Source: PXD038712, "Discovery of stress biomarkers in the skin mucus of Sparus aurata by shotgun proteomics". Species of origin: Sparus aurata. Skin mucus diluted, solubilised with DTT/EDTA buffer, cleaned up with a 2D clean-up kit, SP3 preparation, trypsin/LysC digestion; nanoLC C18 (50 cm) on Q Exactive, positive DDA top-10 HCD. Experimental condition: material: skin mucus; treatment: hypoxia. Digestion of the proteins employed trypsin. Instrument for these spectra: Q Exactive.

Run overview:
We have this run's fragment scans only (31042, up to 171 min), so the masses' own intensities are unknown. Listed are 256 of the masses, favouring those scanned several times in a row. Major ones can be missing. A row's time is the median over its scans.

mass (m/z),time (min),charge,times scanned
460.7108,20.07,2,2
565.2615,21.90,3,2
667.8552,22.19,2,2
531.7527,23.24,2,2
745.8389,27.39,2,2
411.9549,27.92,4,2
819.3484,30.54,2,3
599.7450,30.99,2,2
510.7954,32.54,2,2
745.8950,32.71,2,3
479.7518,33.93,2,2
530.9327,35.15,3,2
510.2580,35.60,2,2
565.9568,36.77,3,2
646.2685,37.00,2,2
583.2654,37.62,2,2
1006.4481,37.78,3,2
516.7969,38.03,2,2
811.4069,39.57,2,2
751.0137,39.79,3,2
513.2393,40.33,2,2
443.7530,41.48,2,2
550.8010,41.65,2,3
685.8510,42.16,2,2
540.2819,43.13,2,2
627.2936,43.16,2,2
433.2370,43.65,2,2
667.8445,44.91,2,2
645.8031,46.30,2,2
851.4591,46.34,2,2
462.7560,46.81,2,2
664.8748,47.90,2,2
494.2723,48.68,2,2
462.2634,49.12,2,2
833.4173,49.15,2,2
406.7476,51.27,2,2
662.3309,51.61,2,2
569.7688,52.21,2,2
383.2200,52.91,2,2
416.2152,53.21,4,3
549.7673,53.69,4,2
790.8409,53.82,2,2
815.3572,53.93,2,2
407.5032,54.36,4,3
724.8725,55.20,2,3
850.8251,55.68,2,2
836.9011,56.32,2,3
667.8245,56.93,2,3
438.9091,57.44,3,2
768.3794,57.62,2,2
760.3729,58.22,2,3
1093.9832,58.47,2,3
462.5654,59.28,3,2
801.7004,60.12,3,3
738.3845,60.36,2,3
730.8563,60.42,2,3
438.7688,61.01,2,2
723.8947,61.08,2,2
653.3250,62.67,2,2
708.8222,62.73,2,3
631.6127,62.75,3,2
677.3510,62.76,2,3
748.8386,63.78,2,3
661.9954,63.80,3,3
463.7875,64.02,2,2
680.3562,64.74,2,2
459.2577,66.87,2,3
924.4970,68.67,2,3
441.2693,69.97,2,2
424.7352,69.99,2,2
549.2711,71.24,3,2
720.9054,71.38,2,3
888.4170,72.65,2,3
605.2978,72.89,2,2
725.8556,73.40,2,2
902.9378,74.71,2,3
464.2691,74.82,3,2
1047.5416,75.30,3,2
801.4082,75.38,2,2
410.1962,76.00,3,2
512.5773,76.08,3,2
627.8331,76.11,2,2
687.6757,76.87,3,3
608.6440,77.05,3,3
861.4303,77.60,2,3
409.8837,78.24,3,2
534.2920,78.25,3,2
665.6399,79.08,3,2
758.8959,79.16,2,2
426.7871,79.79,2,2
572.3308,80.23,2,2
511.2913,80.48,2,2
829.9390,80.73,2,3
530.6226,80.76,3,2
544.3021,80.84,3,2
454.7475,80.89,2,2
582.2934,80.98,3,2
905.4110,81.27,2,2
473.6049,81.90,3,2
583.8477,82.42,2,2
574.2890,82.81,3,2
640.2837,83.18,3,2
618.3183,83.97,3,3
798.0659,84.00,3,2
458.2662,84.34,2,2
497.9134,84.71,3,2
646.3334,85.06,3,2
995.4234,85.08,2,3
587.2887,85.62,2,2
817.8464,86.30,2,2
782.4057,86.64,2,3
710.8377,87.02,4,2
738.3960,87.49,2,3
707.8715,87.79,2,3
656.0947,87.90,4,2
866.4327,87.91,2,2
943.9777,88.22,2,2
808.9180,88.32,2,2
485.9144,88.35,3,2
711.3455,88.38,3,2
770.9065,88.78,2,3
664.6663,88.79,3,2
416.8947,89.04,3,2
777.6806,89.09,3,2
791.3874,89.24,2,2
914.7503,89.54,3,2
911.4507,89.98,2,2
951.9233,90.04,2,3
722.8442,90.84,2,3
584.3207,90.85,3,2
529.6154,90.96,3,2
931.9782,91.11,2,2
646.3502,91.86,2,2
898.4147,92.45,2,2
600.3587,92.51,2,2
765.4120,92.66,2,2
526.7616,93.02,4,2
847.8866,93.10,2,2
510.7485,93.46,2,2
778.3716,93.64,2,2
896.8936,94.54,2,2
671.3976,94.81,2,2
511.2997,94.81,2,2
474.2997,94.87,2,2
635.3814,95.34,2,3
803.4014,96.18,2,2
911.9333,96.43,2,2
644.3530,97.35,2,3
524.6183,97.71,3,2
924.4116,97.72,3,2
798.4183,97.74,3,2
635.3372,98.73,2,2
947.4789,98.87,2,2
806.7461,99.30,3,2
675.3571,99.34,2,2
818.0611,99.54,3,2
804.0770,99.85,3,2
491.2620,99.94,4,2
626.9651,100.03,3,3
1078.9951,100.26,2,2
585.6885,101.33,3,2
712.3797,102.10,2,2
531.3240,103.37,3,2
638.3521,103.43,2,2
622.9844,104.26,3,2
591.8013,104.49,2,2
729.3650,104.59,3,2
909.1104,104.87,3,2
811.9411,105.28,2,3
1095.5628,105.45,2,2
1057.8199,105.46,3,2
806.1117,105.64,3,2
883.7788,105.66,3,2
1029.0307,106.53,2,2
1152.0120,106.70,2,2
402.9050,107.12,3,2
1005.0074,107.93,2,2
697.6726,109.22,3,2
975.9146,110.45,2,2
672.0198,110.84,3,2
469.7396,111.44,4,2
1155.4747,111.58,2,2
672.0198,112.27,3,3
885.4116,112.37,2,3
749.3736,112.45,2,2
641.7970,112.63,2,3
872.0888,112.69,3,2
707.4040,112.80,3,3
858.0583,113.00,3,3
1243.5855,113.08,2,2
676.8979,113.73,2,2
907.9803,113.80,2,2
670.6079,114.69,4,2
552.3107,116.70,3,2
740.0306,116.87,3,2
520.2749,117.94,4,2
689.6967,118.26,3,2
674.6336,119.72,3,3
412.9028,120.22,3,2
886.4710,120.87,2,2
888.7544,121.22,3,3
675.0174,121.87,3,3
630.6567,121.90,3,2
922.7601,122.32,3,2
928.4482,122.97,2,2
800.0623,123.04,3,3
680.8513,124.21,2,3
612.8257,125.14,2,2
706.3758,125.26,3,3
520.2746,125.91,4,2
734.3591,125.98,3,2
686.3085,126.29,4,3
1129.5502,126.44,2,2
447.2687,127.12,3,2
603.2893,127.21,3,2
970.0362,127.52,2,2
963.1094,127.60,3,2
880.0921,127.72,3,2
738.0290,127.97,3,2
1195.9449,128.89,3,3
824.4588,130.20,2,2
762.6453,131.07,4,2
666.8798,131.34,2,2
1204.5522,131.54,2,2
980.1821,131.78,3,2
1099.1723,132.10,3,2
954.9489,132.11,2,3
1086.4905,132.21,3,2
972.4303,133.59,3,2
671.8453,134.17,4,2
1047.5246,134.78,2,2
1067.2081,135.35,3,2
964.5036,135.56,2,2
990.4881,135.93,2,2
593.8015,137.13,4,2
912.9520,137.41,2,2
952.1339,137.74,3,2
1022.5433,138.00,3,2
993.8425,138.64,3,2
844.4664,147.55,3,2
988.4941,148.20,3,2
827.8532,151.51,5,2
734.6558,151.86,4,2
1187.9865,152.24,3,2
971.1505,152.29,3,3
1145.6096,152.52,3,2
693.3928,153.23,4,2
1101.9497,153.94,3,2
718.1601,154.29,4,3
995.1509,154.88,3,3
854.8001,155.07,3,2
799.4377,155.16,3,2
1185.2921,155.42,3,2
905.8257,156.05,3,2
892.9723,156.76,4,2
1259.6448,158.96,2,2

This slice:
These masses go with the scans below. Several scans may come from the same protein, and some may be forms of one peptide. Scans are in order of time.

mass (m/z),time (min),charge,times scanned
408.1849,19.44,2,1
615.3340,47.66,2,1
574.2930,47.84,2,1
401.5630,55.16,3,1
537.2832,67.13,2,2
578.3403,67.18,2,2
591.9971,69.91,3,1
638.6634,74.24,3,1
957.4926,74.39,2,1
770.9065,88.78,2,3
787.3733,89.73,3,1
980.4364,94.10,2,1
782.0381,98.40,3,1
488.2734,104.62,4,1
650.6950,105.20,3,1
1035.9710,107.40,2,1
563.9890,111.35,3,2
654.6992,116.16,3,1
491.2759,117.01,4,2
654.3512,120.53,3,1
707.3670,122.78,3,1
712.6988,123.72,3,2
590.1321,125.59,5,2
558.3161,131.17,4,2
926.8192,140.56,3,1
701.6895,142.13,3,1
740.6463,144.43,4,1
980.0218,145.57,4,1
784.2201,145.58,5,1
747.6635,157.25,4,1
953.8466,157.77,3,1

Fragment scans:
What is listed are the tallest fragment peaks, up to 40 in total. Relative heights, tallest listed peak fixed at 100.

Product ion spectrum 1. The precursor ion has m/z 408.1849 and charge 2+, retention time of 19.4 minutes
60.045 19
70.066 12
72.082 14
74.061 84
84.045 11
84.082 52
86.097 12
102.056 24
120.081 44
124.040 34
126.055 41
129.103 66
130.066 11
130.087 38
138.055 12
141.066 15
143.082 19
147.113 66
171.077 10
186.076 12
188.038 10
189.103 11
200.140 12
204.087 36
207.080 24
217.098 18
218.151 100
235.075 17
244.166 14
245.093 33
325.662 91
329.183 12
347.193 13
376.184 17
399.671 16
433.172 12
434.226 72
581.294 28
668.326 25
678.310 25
Proposed peptides:
1. M[Oxidation]SFSEAK: high, 99%
Peak labels: 218.151 y2, 325.662 y6-H2O 2+, 434.226 y4, 147.113 y1, 129.103 y1-H2O, 84.082 imm K-NH3, 120.081 imm F, 130.087 y1-NH3, 581.294 y5, 668.326 y6, 207.080 a2, 102.056 imm E, 60.045 imm S, 235.075 b2, 376.184 precursor-CH4SO 2+, 399.671 precursor-NH3 2+, 347.193 y3, 200.140 y2-H2O, 329.183 y3-H2O, 84.045 imm E-H2O, 171.077 b2-CH4SO

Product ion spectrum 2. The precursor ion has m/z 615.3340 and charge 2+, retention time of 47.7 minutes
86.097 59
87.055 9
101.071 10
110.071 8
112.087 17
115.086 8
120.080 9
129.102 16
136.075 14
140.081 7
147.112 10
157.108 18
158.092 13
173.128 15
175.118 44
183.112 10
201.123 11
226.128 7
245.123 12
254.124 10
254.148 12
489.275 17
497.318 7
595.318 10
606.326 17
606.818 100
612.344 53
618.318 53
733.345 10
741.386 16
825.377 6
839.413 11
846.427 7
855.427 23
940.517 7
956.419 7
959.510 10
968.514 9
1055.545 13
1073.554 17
Proposed peptides:
1. RNLLDENLSR: high, 99%
Peak labels: 606.818 precursor-NH3 2+, 86.097 imm L/I, 612.344 b5, 618.318 y5, 175.118 y1, 855.427 b7, 157.108 y1-H2O, 112.087 imm R-NH3, 1073.554 y9, 489.275 y4, 606.326 precursor-H2O 2+, 741.386 b6, 173.128 int. LS-CO, 158.092 y1-NH3, 1055.545 b9, 245.123 y2-NH3, 201.123 int. LS, 959.510 y8, 595.318 b5-NH3, 254.124 b2-NH3, 183.112 int. LS-H2O, 733.345 y6, 968.514 b8, 87.055 imm N, 846.427 y7, 497.318 b4, 940.517 a8

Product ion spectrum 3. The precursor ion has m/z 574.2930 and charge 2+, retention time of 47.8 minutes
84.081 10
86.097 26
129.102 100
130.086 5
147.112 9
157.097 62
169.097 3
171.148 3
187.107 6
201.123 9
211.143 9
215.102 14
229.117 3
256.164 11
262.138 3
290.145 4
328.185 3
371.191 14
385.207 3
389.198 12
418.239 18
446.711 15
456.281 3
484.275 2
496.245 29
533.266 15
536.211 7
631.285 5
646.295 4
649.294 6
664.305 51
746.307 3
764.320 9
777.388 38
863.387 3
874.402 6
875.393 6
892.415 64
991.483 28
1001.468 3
Proposed peptides:
1. GVVDIMDRDK: high, 99%
Peak labels: 129.102 a2, 892.415 y7, 157.097 b2, 664.305 y5, 777.388 y6, 496.245 y8 2+, 991.483 y8, 86.097 imm L/I, 418.239 y3, 446.711 y7 2+, 533.266 y4, 371.191 b4, 215.102 int. VD, 389.198 y6 2+, 256.164 b3, 84.081 imm K-NH3, 147.112 y1, 201.123 int. DI-CO, 187.107 int. VD-CO, 875.393 y7-NH3, 874.402 y7-H2O, 130.086 y1-NH3, 646.295 y5-H2O, 328.185 int. VDI, 229.117 int. DI, 1001.468 b9, 262.138 y2, 456.281 a5, 484.275 b5

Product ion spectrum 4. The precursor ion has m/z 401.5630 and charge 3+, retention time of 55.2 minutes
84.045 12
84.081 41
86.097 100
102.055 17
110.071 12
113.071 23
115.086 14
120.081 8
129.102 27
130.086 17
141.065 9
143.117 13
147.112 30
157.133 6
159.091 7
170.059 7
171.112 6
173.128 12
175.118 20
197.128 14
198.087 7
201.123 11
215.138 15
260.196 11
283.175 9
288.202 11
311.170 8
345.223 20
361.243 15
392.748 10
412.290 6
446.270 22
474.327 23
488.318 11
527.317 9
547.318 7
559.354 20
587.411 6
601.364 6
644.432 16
Proposed peptides:
1. KGLIDETTGLR: high, 99%
Peak labels: 86.097 imm L/I, 84.081 imm K-NH3, 446.270 y4, 175.118 y1, 345.223 y3, 102.055 imm E, 84.045 imm E-H2O, 288.202 y2, 527.317 b5, 547.318 y5, 412.290 b4

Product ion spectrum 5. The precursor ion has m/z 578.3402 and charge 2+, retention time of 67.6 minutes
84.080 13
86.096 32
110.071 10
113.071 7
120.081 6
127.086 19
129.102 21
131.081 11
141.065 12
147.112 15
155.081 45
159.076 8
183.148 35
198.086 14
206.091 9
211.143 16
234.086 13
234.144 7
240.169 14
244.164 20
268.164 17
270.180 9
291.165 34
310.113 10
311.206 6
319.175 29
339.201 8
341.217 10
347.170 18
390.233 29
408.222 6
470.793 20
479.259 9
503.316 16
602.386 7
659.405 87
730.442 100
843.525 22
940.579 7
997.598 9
Proposed peptides:
1. GTGPIAGVIVGSK: high, 99%
Peak labels: 730.442 y8, 659.405 y7, 155.081 int. GP, 183.148 int. PI-CO, 291.165 y3, 86.096 imm L/I, 390.233 y4, 843.525 y9, 129.102 y1-H2O, 470.793 y10 2+, 127.086 int. GP-CO, 268.164 int. GPI, 211.143 int. PI, 503.316 y5, 147.112 y1, 198.086 b3-H2O, 84.080 imm K-NH3, 141.065 b2-H2O, 131.081 a2, 341.217 int. IAGV, 479.259 b6-H2O, 270.180 int. GVI, 997.598 y11, 159.076 b2, 339.201 int. GPIA, 234.144 y2, 940.579 y10, 602.386 y6, 408.222 b5-H2O

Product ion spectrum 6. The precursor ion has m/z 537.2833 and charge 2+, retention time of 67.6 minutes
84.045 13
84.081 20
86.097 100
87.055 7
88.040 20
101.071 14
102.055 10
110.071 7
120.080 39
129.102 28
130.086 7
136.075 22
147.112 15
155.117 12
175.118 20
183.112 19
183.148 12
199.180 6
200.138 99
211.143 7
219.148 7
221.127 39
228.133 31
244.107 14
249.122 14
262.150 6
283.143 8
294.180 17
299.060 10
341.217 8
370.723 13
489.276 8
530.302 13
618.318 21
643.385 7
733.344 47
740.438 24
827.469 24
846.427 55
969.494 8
Compared with scan 2, the neutral mass is about 156.10 Da lighter. Shared peaks include that scan's y1, y4, y5, y6 and y7. Moved by the same mass: scan 2's b4 to 341.217 (b3 here).
Proposed peptides:
1. NLLDENLSR: high, 99%
Peak labels: 86.097 imm L/I, 200.138 a2, 846.427 y7, 733.344 y6, 228.133 b2, 618.318 y5, 88.040 imm D, 175.118 y1, 84.045 imm E-H2O, 102.055 imm E, 341.217 b3, 489.276 y4, 87.055 a1, 262.150 y2

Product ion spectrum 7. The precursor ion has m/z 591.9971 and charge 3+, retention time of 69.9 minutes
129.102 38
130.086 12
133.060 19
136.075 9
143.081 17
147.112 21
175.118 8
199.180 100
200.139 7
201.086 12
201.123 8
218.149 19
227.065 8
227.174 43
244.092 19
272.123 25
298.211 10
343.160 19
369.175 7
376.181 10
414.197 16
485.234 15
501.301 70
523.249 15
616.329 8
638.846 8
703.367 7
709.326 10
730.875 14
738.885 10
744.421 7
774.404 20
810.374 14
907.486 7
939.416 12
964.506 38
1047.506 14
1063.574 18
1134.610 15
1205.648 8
Proposed peptides:
1. LLAAEAAAVGYKDPSVAK: high, 99%
Peak labels: 199.180 a2, 501.301 y5, 227.174 b2, 964.506 y9, 129.102 y1-H2O, 272.123 int. AAE, 147.112 y1, 774.404 y16 2+, 218.149 y2, 343.160 int. AAEA, 1063.574 y10, 143.081 int. AA, 1134.610 y11, 201.086 int. AE, 130.086 y1-NH3, 298.211 b3, 738.885 y15 2+, 136.075 imm Y, 1205.648 y12, 201.123 y2-NH3, 638.846 y13 2+, 616.329 y6, 200.139 y2-H2O, 703.367 y14 2+, 907.486 y8, 744.421 y7

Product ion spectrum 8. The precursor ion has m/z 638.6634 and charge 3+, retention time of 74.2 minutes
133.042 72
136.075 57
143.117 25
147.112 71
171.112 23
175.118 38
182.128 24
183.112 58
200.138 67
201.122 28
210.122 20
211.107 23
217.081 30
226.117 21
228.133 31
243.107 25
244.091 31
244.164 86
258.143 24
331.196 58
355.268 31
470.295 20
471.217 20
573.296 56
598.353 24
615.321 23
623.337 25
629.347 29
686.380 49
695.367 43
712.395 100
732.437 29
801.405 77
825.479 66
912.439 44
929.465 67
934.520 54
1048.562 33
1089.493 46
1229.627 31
Proposed peptides:
1. KLLDQNLC[Carbamidomethyl]QDLNQSPK: high, 99%
Peak labels: 712.395 b6, 244.164 y2, 801.405 y7, 133.042 imm C(cam), 147.112 y1, 200.138 int. NL-CO, 929.465 y8, 825.479 b7, 331.196 y3, 573.296 y5, 686.380 y6, 1089.493 y9, 912.439 y8-NH3, 695.367 b6-NH3, 244.091 int. DQ, 355.268 b3, 228.133 int. NL, 243.107 int. QN, 598.353 b5, 471.217 int. LDQN, 470.295 b4

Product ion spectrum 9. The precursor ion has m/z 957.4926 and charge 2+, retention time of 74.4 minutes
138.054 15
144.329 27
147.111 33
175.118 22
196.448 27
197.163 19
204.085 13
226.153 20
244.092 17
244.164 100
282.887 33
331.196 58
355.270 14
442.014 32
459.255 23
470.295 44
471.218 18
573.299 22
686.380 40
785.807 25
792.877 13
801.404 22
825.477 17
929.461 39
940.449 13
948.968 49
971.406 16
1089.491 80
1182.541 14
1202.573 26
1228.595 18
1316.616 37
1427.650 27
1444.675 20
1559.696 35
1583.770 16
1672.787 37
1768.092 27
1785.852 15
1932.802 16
The same neutral mass as scan 8, at another charge and at about the same time. Shared peaks include that scan's y1, y2, y3, y5, y6, y7, y8 and y9.
Proposed peptides:
1. KLLDQNLC[Carbamidomethyl]QDLNQSPK: high, 99%
Peak labels: 244.164 y2, 1089.491 y9, 331.196 y3, 948.968 precursor-NH3 2+, 470.295 b4, 686.380 y6, 929.461 y8, 1316.616 y11, 1672.787 y14, 1559.696 y13, 147.111 y1, 1427.650 y12-NH3, 1202.573 y10, 459.255 y4, 573.299 y5, 801.404 y7, 226.153 y2-H2O, 1444.675 y12, 471.218 int. LDQN, 1228.595 b10, 825.477 b7, 244.092 int. DQ, 1583.770 b13, 1785.852 y15, 355.270 b3

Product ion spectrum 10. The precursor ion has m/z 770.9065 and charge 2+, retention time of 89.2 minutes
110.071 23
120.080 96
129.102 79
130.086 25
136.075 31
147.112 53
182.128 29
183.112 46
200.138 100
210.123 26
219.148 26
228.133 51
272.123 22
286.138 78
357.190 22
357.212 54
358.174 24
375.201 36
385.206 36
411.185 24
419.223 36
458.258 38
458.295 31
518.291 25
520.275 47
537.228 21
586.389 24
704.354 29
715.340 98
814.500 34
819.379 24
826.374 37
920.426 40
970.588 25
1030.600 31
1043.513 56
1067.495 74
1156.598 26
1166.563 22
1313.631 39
Proposed peptides:
1. LGDVISIQPC[Carbamidomethyl]PDVK: fairly high, 90%
Peak labels: 715.340 y6, 129.102 y1-H2O, 286.138 b3, 1043.513 y9, 357.212 a4, 147.112 y1, 458.258 y4, 826.374 y7-NH3, 385.206 b4, 1156.598 y10, 130.086 y1-NH3, 272.123 int. GDV

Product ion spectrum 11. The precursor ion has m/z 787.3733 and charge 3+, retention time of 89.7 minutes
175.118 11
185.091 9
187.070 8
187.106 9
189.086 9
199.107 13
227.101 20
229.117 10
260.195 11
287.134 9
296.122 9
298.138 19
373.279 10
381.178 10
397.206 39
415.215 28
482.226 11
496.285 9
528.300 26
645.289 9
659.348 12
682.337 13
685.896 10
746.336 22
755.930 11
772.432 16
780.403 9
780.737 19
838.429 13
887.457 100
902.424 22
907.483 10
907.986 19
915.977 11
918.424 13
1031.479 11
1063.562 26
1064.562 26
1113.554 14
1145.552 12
Proposed peptides:
1. RPELYLDPESEEGVTYTSM[Oxidation]K: high, 99%
Peak labels: 887.457 b7, 746.336 y6, 902.424 y8, 772.432 b6, 1113.554 b9, 682.337 y6-CH4SO, 838.429 y8-CH4SO, 659.348 b5, 482.226 y4, 381.178 y3, 496.285 b4, 645.289 y5

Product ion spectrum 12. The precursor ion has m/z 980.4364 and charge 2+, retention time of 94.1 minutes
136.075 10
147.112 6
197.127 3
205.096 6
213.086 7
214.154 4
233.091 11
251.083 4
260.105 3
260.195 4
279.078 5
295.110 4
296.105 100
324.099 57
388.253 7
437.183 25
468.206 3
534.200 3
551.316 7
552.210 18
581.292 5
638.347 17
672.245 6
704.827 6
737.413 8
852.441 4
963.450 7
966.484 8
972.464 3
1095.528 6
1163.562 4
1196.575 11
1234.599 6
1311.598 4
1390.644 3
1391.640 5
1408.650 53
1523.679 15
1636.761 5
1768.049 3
Proposed peptides:
1. C[Carbamidomethyl]YLDPDTENDVSYGALK: high, 99%
Peak labels: 296.105 a2, 324.099 b2, 1408.650 y13, 437.183 b3, 552.210 b4, 638.347 y6, 1523.679 y14, 1196.575 y11, 136.075 imm Y, 966.484 y9, 737.413 y7, 388.253 y4, 213.086 int. DP, 551.316 y5, 672.245 int. PDTEND, 704.827 y13 2+, 147.112 y1, 1095.528 y10, 1636.761 y15, 1391.640 y13-H2O isotope, 1311.598 y12, 852.441 y8, 260.195 y2, 1390.644 y13-H2O, 534.200 b4-H2O

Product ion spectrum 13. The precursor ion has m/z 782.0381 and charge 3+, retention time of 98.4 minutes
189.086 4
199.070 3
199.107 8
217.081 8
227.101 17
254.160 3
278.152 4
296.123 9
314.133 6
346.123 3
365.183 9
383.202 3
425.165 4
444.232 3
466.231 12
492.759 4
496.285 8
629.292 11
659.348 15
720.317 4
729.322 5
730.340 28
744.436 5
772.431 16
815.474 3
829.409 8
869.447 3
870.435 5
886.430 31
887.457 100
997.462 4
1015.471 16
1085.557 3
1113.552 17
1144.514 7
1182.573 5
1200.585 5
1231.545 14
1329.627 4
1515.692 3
Compared with scan 11, the neutral mass is about 16.01 Da lighter. Recurring here: scan 11's b4, b5, b6, b7 and b9. Moved by the same mass: scan 11's y4 to 466.231, y5 to 629.292, y6 to 730.340, y8 to 886.430.
Proposed peptides:
1. RPELYLDPESEEGVTYTSMK: high, 99%
Peak labels: 887.457 b7, 886.430 y8, 730.340 y6, 227.101 int. PE, 1113.552 b9, 772.431 b6, 1015.471 y9, 659.348 b5, 1231.545 y11, 466.231 y4, 629.292 y5, 365.183 y3, 296.123 int. PES-H2O, 199.107 int. PE-CO, 217.081 int. ES, 496.285 b4, 829.409 y7, 1144.514 y10, 314.133 int. PES, 1182.573 b10-H2O, 744.436 a6, 729.322 y13 2+, 870.435 b7-NH3, 1200.585 b10, 278.152 y2, 1329.627 b11, 189.086 int. TS, 720.317 y13-H2O 2+, 492.759 b8 2+, 997.462 y9-H2O, 199.070 int. ES-H2O, 869.447 b7-H2O, 254.160 b2, 444.232 b7 2+, 1085.557 a9, 383.202 b3, 346.123 int. ESE, 1515.692 b13

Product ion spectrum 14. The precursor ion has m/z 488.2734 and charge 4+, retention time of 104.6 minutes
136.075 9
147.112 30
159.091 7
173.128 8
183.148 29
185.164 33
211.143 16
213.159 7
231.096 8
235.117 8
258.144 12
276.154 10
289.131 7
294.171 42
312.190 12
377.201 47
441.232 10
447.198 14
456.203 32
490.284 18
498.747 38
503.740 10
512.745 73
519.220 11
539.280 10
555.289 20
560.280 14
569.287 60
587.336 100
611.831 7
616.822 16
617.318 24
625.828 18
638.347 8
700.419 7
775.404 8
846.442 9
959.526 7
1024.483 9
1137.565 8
Proposed peptides:
1. C[Carbamidomethyl]KTEPHTGLLLLPITEK: high, 99%
Peak labels: 587.336 y5, 512.745 b9 2+, 569.287 b10 2+, 377.201 y3, 294.171 y5 2+, 456.203 b8 2+, 147.112 y1, 183.148 int. LP-CO, 617.318 b11-NH3 2+, 625.828 b11 2+, 490.284 y4, 616.822 b11-H2O 2+, 211.143 int. LP, 560.280 b10-H2O 2+, 447.198 b8-H2O 2+, 312.190 int. PIT, 258.144 y2-H2O, 519.220 b4, 441.232 int. PITE, 503.740 b9-H2O 2+, 276.154 y2, 1024.483 b9, 1137.565 b10, 231.096 int. TE, 235.117 int. PH, 289.131 b2, 700.419 y6

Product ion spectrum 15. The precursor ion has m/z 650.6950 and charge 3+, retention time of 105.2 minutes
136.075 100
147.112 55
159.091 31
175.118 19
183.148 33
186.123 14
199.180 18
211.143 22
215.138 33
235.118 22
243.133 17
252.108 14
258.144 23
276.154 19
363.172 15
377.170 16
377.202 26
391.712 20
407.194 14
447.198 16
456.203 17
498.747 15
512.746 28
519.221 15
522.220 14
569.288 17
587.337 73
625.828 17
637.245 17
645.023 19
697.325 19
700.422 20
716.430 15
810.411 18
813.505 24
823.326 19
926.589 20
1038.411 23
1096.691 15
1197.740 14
Same neutral mass as scan 14, in a different charge state. Recurring here: that scan's b9 2+, b10 2+, b11 2+, y1, y2, y3, y5 and y6.
Proposed peptides:
1. C[Carbamidomethyl]KTEPHTGLLLLPITEK: high, 99%
Peak labels: 587.337 y5, 147.112 y1, 183.148 int. LP-CO, 215.138 int. IT, 512.746 b9 2+, 377.202 y3, 813.505 y7, 258.144 y2-H2O, 211.143 int. LP, 235.118 int. PH, 700.422 y6, 926.589 y8, 276.154 y2, 645.023 precursor-NH3 3+, 625.828 b11 2+, 456.203 b8 2+, 569.288 b10 2+, 377.170 b6 2+, 447.198 b8-H2O 2+, 716.430 y13 2+, 519.221 b4, 1096.691 y10, 1197.740 y11

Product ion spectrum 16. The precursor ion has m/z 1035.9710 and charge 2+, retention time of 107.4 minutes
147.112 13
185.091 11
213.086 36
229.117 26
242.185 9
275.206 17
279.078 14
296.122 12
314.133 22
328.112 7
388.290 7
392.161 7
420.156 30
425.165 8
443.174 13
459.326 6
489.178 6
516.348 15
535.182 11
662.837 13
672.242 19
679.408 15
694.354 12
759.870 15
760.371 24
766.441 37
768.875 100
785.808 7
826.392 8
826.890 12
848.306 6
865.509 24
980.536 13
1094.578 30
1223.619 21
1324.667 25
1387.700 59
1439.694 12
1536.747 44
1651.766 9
Proposed peptides:
1. C[Pyro-carbamidomethyl]YLDPDTENDVSYGALKK: medium, 70%
Peak labels: 768.875 y14 2+, 1536.747 y14, 766.441 y7, 213.086 int. DP, 420.156 b3, 1094.578 y10, 229.117 int. LD, 1324.667 y12, 760.371 y14-H2O 2+ isotope, 865.509 y8, 314.133 int. PDT, 1223.619 y11, 672.242 int. PDTEND, 275.206 y2, 679.408 y6, 759.870 y14-H2O 2+, 516.348 y5, 279.078 a2, 443.174 int. PDTE, 147.112 y1, 662.837 y12 2+, 980.536 y9, 1439.694 y13, 826.890 y15 2+ isotope, 296.122 int. PDT-H2O, 185.091 int. DP-CO, 535.182 b4, 242.185 int. LK, 1651.766 y15, 826.392 y15 2+, 328.112 int. DPD, 388.290 y3, 392.161 a3, 848.306 b7, 459.326 y4

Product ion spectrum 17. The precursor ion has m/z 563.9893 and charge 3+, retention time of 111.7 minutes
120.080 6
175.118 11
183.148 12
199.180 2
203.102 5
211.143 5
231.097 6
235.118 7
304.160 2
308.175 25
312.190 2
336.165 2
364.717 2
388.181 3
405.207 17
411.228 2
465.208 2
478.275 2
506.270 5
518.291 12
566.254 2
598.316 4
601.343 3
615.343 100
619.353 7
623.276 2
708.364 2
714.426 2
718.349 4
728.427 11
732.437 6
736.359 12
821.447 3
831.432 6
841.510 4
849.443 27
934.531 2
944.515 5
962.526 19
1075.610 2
Proposed peptides:
1. TEPHTGLLLLPITER: high, 99%
Peak labels: 615.343 y5, 849.443 b8, 308.175 y5 2+, 962.526 b9, 405.207 y3, 518.291 y4, 736.359 b7, 183.148 int. LP-CO, 175.118 y1, 728.427 y6, 619.353 int. PHTGLL, 235.118 int. PH, 231.097 b2, 831.432 b8-H2O, 203.102 a2, 211.143 int. LP, 944.515 b9-H2O, 506.270 int. PHTGL, 598.316 y5-NH3, 841.510 y7, 718.349 b7-H2O, 821.447 a8, 388.181 y3-NH3, 708.364 a7, 623.276 b6, 934.531 a9, 566.254 b5, 1075.610 b10, 465.208 b4, 312.190 int. PIT, 364.717 y6 2+, 336.165 int. PHT, 304.160 y2

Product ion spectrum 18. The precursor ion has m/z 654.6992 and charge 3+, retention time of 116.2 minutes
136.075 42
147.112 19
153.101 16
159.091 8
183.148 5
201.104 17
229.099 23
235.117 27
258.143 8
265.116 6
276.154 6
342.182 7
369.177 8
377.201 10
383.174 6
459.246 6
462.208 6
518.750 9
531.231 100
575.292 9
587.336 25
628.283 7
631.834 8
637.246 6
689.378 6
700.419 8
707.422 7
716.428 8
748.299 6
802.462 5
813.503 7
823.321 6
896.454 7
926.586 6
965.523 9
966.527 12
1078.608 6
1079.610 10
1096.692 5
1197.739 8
Proposed peptides:
1. C[Carbamidomethyl]RVDPHTGLLLLPITEK: high, 99%
Peak labels: 531.231 b4, 235.117 int. PH, 587.336 y5, 147.112 y1, 377.201 y3, 575.292 b10 2+, 518.750 b9 2+, 258.143 y2-H2O, 700.419 y6, 716.428 y13 2+, 631.834 b11 2+, 1197.739 y11, 813.503 y7, 628.283 b5, 707.422 y13-H2O 2+, 276.154 y2, 926.586 y8, 383.174 b6 2+, 462.208 b8 2+, 1096.692 y10

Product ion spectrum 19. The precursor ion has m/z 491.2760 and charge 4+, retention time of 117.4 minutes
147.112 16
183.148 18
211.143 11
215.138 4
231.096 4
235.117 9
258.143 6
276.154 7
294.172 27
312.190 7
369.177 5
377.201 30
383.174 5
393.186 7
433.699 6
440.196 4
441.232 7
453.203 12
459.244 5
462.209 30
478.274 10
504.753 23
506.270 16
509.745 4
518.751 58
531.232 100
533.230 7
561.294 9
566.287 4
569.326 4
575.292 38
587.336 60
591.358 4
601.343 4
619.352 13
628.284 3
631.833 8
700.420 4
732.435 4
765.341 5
Same neutral mass as scan 18, in a different charge state. Shared peaks include that scan's b9 2+, b10 2+, b11 2+, y1, y2, y3, y5 and y6.
Proposed peptides:
1. C[Carbamidomethyl]RVDPHTGLLLLPITEK: high, 99%
Peak labels: 531.232 b4, 587.336 y5, 518.751 b9 2+, 575.292 b10 2+, 377.201 y3, 462.209 b8 2+, 294.172 y5 2+, 183.148 int. LP-CO, 147.112 y1, 506.270 int. PHTGL, 619.352 int. PHTGLL, 453.203 b8-H2O 2+, 211.143 int. LP, 235.117 int. PH, 631.833 b11 2+, 312.190 int. PIT, 441.232 int. PITE, 276.154 y2, 393.186 int. PHTG, 433.699 b7 2+, 258.143 y2-H2O, 765.341 b6, 383.174 b6 2+, 509.745 b9-H2O 2+, 569.326 y5-H2O, 700.420 y6, 231.096 int. TE, 215.138 int. IT, 566.287 b10-H2O 2+, 628.284 b5

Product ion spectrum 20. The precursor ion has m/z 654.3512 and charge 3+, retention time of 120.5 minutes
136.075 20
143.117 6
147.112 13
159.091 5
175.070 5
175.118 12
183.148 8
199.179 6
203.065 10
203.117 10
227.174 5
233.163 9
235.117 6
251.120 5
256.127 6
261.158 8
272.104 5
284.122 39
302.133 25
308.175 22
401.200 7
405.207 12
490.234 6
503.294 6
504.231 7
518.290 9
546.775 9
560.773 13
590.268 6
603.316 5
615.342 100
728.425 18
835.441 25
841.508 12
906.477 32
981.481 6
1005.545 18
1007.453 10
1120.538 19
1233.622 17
Against scan 17, this peptide measures about 271.09 Da heavier. Recurring here: scan 17's y1, y3, y4, y5, y5 2+, y6 and y7. Shifted by that mass: scan 17's b7 to 1007.453 (b9 here), b8 to 1120.538 (b10 here), b9 to 1233.622 (b11 here).
Proposed peptides:
1. C[Pyro-carbamidomethyl]KTEPHTGLLLLPITER: medium, 70%
Peak labels: 615.342 y5, 308.175 y5 2+, 1120.538 b10, 728.425 y6, 1233.622 b11, 560.773 b10 2+, 841.508 y7, 405.207 y3, 175.118 y1, 1007.453 b9, 518.290 y4, 504.231 b9 2+, 235.117 int. PH, 199.179 int. LL-CO, 272.104 b2, 227.174 int. LL

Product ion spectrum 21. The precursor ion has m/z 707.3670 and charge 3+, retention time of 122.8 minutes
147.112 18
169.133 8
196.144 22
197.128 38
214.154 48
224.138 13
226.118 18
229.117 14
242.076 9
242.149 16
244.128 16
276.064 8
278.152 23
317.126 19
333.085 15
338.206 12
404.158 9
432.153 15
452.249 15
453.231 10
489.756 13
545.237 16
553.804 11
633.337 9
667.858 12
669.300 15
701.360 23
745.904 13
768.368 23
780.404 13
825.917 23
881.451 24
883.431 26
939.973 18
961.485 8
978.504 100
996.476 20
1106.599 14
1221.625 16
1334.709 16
Proposed peptides:
1. QLLDC[Carbamidomethyl]GVLDKPTFNQLMK: high, 99%
Peak labels: 978.504 y8, 214.154 a2, 883.431 y15 2+, 881.451 y7, 825.917 y14 2+, 278.152 y2, 768.368 b7-H2O, 701.360 precursor-H2O 3+, 996.476 b9-H2O, 317.126 int. C[Carbamidomethyl]GV, 939.973 y16 2+, 147.112 y1, 244.128 int. DK, 1221.625 y10, 1334.709 y11, 242.149 b2, 333.085 int. DC[Carbamidomethyl]G, 452.249 b4-H2O, 669.300 b6-H2O, 432.153 int. DC[Carbamidomethyl]GV, 229.117 int. LD, 1106.599 y9, 224.138 b2-H2O, 745.904 y13 2+, 780.404 y6, 489.756 y8 2+, 338.206 b3-NH3, 667.858 y11 2+, 553.804 y9 2+, 453.231 b4-NH3, 633.337 y5, 276.064 int. DC[Carbamidomethyl], 961.485 y8-NH3

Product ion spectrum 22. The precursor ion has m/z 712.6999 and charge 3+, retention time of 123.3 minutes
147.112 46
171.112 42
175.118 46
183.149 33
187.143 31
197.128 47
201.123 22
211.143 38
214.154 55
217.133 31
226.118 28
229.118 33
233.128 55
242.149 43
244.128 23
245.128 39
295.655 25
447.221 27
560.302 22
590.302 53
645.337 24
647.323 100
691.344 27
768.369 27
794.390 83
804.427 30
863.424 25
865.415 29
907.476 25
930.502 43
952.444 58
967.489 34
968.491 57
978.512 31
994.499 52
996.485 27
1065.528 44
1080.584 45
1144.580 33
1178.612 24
Relative to scan 21, the neutral mass is about 16.00 Da heavier. The peaks in common include that scan's b2 and y1. Moved by the same mass: that scan's y8 to 994.499.
Proposed peptides:
1. QLLDC[Carbamidomethyl]GVLDKPTFNQLM[Oxidation]K: low, 60%
Peak labels: 214.154 a2, 994.499 y8, 147.112 y1, 930.502 y8-CH4SO, 242.149 b2, 768.369 b7-H2O, 996.485 b9-H2O

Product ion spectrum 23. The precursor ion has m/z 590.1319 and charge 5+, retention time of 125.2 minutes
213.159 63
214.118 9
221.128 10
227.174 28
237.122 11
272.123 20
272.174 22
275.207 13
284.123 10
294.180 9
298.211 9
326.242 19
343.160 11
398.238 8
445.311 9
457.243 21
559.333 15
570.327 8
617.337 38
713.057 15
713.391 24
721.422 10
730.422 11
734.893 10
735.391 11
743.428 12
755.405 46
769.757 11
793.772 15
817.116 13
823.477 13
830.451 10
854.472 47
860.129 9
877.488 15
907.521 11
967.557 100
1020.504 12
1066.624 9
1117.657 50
Proposed peptides:
1. LLAAEAAAVGYRDPTTTKPLSVFEAVKK: fairly high, 90%
Peak labels: 1117.657 y10, 227.174 b2, 713.391 y19 3+ isotope, 272.123 int. AAE, 713.057 y19 3+, 559.333 y10 2+, 817.116 y23 3+, 275.207 y2, 823.477 y15 2+, 343.160 int. AAEA, 907.521 y8, 769.757 y21 3+, 721.422 y6, 298.211 b3, 860.129 y24 3+, 445.311 y4, 214.118 int. AAA

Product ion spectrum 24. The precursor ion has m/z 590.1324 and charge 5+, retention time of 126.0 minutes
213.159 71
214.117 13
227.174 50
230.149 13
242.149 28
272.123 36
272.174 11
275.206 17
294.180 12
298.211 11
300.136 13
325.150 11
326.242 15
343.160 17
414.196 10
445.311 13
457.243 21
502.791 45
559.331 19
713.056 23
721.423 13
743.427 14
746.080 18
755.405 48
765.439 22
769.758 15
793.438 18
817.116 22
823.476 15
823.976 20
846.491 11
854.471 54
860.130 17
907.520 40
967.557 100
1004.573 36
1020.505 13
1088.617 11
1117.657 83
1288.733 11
The same precursor as scan 23. Recurring here: scan 23's y8, y10, y10 2+, y15 2+, y19 3+, y21 3+, y23 3+ and y24 3+.
Proposed peptides:
1. LLAAEAAAVGYRDPTTTKPLSVFEAVKK: high, 98%
Peak labels: 1117.657 y10, 227.174 b2, 907.520 y8, 272.123 int. AAE, 242.149 int. AAV, 713.056 y19 3+, 817.116 y23 3+, 823.976 y15 2+ isotope, 559.331 y10 2+, 793.438 y22 3+, 746.080 y20 3+, 343.160 int. AAEA, 860.130 y24 3+, 275.206 y2, 769.758 y21 3+, 823.476 y15 2+, 214.117 int. AAA, 721.423 y6, 445.311 y4, 298.211 b3

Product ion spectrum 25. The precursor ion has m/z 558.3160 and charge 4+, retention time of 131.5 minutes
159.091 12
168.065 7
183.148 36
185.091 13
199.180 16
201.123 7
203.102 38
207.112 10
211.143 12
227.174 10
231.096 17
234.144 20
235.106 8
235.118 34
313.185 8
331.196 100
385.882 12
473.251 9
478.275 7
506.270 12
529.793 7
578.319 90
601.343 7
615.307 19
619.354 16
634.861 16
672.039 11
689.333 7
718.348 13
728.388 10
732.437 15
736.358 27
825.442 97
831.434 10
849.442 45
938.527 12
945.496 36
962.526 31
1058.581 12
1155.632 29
Compared with scan 17, the neutral mass is about 540.29 Da heavier. Shared peaks include that scan's b2, b7, b8 and b9. Shifted by that mass, divided by the ion's charge: scan 17's y3 to 945.496 (y8 here), y4 to 1058.581 (y9 here), y5 to 1155.632 (y10 here), y5 2+ to 578.319 (y10 2+ here), y6 2+ to 634.861 (y11 2+ here).
Proposed peptides:
1. TEPHTGLLLLPITERLDPSK: fairly high, 90%
Peak labels: 331.196 y3, 578.319 y10 2+, 849.442 b8, 203.102 a2, 945.496 y8, 183.148 int. LP-CO, 235.118 int. PH, 962.526 b9, 1155.632 y10, 736.358 b7, 234.144 y2, 231.096 b2, 199.180 int. LL-CO, 619.354 int. PHTGLL, 634.861 y11 2+, 185.091 int. PS, 718.348 b7-H2O, 1058.581 y9, 211.143 int. LP, 385.882 y10 3+, 506.270 int. PHTGL, 831.434 b8-H2O, 227.174 int. LL, 473.251 y8 2+, 313.185 y3-H2O, 529.793 y9 2+

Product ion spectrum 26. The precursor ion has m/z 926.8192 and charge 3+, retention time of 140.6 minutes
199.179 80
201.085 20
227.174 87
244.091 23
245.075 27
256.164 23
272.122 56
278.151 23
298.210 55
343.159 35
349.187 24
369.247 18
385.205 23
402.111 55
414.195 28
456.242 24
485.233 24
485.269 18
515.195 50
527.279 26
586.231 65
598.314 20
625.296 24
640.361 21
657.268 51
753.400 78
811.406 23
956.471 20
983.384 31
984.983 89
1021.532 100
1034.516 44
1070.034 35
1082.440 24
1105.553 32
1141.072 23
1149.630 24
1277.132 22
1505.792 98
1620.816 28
Proposed peptides:
1. LLAAEAAAVGYQDPSTAKPLSVFEAMK: high, 99%
Peak labels: 1021.532 y9, 1505.792 y14, 984.983 y18 2+, 227.174 b2, 199.179 a2, 753.400 y14 2+, 272.122 int. AAE, 298.210 b3, 1034.516 y19 2+, 1070.034 y20 2+, 343.159 int. AAEA, 1105.553 y21 2+, 1620.816 y15, 349.187 y3, 625.296 y5, 1149.630 y10, 1141.072 y22 2+, 385.205 int. LAAE, 256.164 int. LAA, 278.151 y2, 244.091 int. QD, 640.361 b7, 201.085 int. AE, 956.471 y17 2+, 485.269 int. PSTAK, 369.247 b4

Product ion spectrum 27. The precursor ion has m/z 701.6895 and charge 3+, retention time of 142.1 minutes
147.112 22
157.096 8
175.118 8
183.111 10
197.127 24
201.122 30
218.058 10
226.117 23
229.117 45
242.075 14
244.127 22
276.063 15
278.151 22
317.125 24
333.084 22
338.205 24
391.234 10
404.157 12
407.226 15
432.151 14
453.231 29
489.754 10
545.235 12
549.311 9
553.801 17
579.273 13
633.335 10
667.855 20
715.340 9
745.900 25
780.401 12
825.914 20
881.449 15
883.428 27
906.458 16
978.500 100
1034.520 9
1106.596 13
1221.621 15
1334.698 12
Compared with scan 21, this peptide measures about 17.03 Da lighter. Shared peaks include scan 21's y9, y9 2+, y10, y11, y11 2+, y13 2+, y14 2+ and y15 2+.
Proposed peptides:
1. [Gln->pyro-Glu]-QLLDC[Carbamidomethyl]GVLDKPTFNQLMK: high, 99%
Peak labels: 978.500 y8, 229.117 int. LD, 201.122 int. LD-CO, 453.231 b4, 883.428 y15 2+, 745.900 y13 2+, 317.125 int. C[Carbamidomethyl]GV, 338.205 b3, 197.127 a2, 278.151 y2, 244.127 int. DK, 147.112 y1, 333.084 int. DC[Carbamidomethyl]G, 667.855 y11 2+, 825.914 y14 2+, 553.801 y9 2+, 881.449 y7, 276.063 int. DC[Carbamidomethyl], 1221.621 y10, 432.151 int. DC[Carbamidomethyl]GV, 1106.596 y9, 1334.698 y11, 780.401 y6, 218.058 int. C[Carbamidomethyl]G, 391.234 y3, 633.335 y5, 489.754 y8 2+, 157.096 int. GV

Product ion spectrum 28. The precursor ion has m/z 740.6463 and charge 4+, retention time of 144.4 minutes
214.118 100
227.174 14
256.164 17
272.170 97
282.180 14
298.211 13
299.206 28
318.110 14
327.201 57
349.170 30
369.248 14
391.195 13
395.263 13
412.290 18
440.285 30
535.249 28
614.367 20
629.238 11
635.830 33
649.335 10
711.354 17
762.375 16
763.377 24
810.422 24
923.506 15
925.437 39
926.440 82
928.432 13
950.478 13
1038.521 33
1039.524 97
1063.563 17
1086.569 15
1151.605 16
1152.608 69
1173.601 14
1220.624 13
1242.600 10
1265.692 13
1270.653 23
Proposed peptides:
1. KQMLLPEESADLLLEAQAATGHIIDPR: low, 60%
Peak labels: 272.170 y2, 1039.524 b9-NH3, 1038.521 b9-H2O, 614.367 b5, 1173.601 y22 2+, 629.238 int. PEESAD, 1242.600 b11

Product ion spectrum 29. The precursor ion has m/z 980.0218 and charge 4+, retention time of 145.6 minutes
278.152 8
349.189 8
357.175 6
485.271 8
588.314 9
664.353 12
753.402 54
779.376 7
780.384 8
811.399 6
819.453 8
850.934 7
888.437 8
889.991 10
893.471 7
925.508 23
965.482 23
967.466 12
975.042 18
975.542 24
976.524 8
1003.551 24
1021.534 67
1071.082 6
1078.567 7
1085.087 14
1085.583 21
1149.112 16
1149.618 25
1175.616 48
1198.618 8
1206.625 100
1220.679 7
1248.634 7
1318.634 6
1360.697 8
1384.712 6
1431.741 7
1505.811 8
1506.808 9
Relative to scan 26, this peptide measures about 1138.62 Da heavier. Shared peaks include scan 26's y2, y3, y9, y14 and y14 2+.
Proposed peptides:
1. GVVDILDRDRLLAAEAAAVGYQDPSTAKPLSVFEAMK: fairly high, 90%
Peak labels: 1206.625 b23 2+, 1021.534 y9, 753.402 y14 2+, 1149.618 b22 2+ isotope, 975.542 b19 2+ isotope, 1003.551 b20 2+, 925.508 b18 2+, 1085.583 b21 2+ isotope, 975.042 b19 2+, 1149.112 b22 2+, 1085.087 b21 2+, 889.991 b17 2+, 1506.808 y14 isotope, 485.271 int. PSTAK, 278.152 y2, 1505.811 y14, 349.189 y3, 1220.679 y11, 357.175 int. PSTA, 1384.712 b27 2+, 811.399 y7

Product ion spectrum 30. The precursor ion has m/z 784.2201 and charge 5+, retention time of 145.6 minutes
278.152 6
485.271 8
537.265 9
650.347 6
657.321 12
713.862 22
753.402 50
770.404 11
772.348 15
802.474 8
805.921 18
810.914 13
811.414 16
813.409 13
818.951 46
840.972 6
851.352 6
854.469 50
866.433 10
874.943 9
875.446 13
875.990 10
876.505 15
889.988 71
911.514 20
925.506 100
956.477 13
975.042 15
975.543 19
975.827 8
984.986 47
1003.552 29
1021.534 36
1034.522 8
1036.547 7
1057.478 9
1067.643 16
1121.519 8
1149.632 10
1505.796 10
Same neutral mass as scan 29, in a different charge state and at about the same time. Shared peaks include scan 29's b17 2+, b18 2+, b19 2+, b20 2+, y2, y9, y14 and y14 2+.
Proposed peptides:
1. GVVDILDRDRLLAAEAAAVGYQDPSTAKPLSVFEAMK: fairly high, 90%
Peak labels: 925.506 b18 2+, 889.988 b17 2+, 753.402 y14 2+, 854.469 b16 2+, 984.986 y18 2+, 818.951 b15 2+, 1021.534 y9, 1003.552 b20 2+, 975.543 b19 2+ isotope, 811.414 y15 2+ isotope, 975.042 b19 2+, 956.477 y17 2+, 875.446 y16 2+ isotope, 810.914 y15 2+, 1149.632 y10, 866.433 y16-NH3 2+, 1505.796 y14, 874.943 y16 2+, 485.271 int. PSTAK, 1034.522 y19 2+, 278.152 y2

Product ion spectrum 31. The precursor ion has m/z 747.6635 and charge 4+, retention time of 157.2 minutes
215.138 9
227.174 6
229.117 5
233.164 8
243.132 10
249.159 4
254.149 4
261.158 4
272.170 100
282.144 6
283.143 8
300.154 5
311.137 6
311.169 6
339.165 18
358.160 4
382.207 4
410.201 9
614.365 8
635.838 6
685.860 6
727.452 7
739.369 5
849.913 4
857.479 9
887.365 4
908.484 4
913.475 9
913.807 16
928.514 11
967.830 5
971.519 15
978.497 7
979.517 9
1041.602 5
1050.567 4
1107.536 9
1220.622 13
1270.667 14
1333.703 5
Proposed peptides:
1. KQMLLLEDIADLLLEAQAATGHIIDPR: fairly high, 90%
Peak labels: 272.170 y2, 971.519 b8, 1270.667 b11, 243.132 int. LE, 215.138 int. LE-CO, 979.517 y9, 614.365 b5, 727.452 b6, 227.174 int. LL, 635.838 b11 2+, 229.117 int. DI, 300.154 int. DIA, 908.484 y8, 358.160 int. LED, 1050.567 y10

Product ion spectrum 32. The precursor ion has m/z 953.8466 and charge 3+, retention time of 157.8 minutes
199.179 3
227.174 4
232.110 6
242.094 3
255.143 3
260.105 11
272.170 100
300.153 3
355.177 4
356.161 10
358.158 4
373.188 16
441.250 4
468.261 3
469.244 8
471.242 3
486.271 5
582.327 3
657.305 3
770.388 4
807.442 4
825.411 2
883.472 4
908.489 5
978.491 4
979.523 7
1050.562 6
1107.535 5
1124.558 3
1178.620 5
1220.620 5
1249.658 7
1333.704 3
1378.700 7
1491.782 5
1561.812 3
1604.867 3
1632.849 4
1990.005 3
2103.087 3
Relative to scan 31, the neutral mass is about 128.11 Da lighter. Shared peaks include scan 31's y2, y8, y9 and y10.
Proposed peptides:
1. QMLLLEDIADLLLEAQAATGHIIDPR: high, 99%
Peak labels: 272.170 y2, 373.188 b3, 260.105 b2, 356.161 b3-NH3, 469.244 b4-NH3, 979.523 y9, 1249.658 y12, 1378.700 y13, 1050.562 y10, 232.110 a2, 1491.782 y14, 486.271 b4, 908.489 y8, 1178.620 y11, 355.177 b3-H2O, 807.442 y7, 227.174 int. LL, 358.158 int. LED, 468.261 b4-H2O, 582.327 b5-NH3, 242.094 b2-H2O, 471.242 int. LLED, 300.153 int. DIA, 255.143 y2-NH3, 199.179 int. LL-CO, 1604.867 y15, 1124.558 b10-H2O, 825.411 b7-H2O

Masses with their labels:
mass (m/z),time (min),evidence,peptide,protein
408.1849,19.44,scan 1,M[Oxidation]SFSEAK,Desmoplakin b (A0A671W225)
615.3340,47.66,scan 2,RNLLDENLSR,Desmoplakin b (A0A671W225)
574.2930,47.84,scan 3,GVVDIMDRDK,Desmoplakin b (A0A671W225)
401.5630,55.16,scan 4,KGLIDETTGLR,Desmoplakin b (A0A671W225)
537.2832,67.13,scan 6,NLLDENLSR,Desmoplakin b (A0A671W225)
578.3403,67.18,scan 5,GTGPIAGVIVGSK,Desmoplakin b (A0A671W225)
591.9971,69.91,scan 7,LLAAEAAAVGYKDPSVAK,Desmoplakin b (A0A671W225)
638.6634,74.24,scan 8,KLLDQNLC[Carbamidomethyl]QDLNQSPK,Desmoplakin b (A0A671W225)
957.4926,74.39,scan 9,KLLDQNLC[Carbamidomethyl]QDLNQSPK,Desmoplakin b (A0A671W225)
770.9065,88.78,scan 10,LGDVISIQPC[Carbamidomethyl]PDVK,VCP
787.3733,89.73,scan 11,RPELYLDPESEEGVTYTSM[Oxidation]K,Desmoplakin b (A0A671W225)
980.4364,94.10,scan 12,C[Carbamidomethyl]YLDPDTENDVSYGALK,Desmoplakin b (A0A671W225)
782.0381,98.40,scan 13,RPELYLDPESEEGVTYTSMK,Desmoplakin b (A0A671W225)
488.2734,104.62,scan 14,C[Carbamidomethyl]KTEPHTGLLLLPITEK,Desmoplakin b (A0A671W225)
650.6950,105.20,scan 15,C[Carbamidomethyl]KTEPHTGLLLLPITEK,Desmoplakin b (A0A671W225)
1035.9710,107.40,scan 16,C[Pyro-carbamidomethyl]YLDPDTENDVSYGALKK (uncertain),"Desmoplakin b (A0A671W225), if the peptide is right"
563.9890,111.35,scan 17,TEPHTGLLLLPITER,Desmoplakin b (A0A671W225)
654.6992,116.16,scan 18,C[Carbamidomethyl]RVDPHTGLLLLPITEK,Desmoplakin b (A0A671W225)
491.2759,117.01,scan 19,C[Carbamidomethyl]RVDPHTGLLLLPITEK,Desmoplakin b (A0A671W225)
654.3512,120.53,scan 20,C[Pyro-carbamidomethyl]KTEPHTGLLLLPITER (uncertain),"Desmoplakin b (A0A671W225), if the peptide is right"
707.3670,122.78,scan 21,QLLDC[Carbamidomethyl]GVLDKPTFNQLMK,Desmoplakin b (A0A671W225)
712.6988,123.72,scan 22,QLLDC[Carbamidomethyl]GVLDKPTFNQLM[Oxidation]K (uncertain),"Desmoplakin b (A0A671W225), if the peptide is right"
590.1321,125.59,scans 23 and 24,LLAAEAAAVGYRDPTTTKPLSVFEAVKK,Desmoplakin b (A0A671W225)
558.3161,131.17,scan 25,TEPHTGLLLLPITERLDPSK,Desmoplakin b (A0A671W225)
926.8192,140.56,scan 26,LLAAEAAAVGYQDPSTAKPLSVFEAMK,Desmoplakin b (A0A671W225)
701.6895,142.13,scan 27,[Gln->pyro-Glu]-QLLDC[Carbamidomethyl]GVLDKPTFNQLMK,Desmoplakin b (A0A671W225)
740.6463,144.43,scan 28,KQMLLPEESADLLLEAQAATGHIIDPR (uncertain),"Desmoplakin b (A0A671W225), if the peptide is right"
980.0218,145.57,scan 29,GVVDILDRDRLLAAEAAAVGYQDPSTAKPLSVFEAMK,Desmoplakin b (A0A671W225)
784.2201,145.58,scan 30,GVVDILDRDRLLAAEAAAVGYQDPSTAKPLSVFEAMK,Desmoplakin b (A0A671W225)
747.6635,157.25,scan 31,KQMLLLEDIADLLLEAQAATGHIIDPR,Desmoplakin b (A0A671W225)
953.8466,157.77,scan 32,QMLLLEDIADLLLEAQAATGHIIDPR,Desmoplakin b (A0A671W225)

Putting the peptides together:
- Scans 1, 2, 3, 4, 5, 6, 7, 8, 9, 11, 12, 13, 14, 15, 17, 18, 19, 21, 23, 24, 25, 26, 27, 29, 30, 31 and 32: 20 peptides of Desmoplakin b (LOC115591463, A0A671W225). These scans cover residues 1655-1674, 1677-1693, 1747-1759, 1769-1795, 1809-1836, 1846-1856, 1885-1917, 1922-1941, 2052-2088, 2127-2136, 2163-2179, 2198-2215, 2248-2254 and 2305-2332 of its 4676 residues. Scans 16, 20, 22 and 28 may belong here too.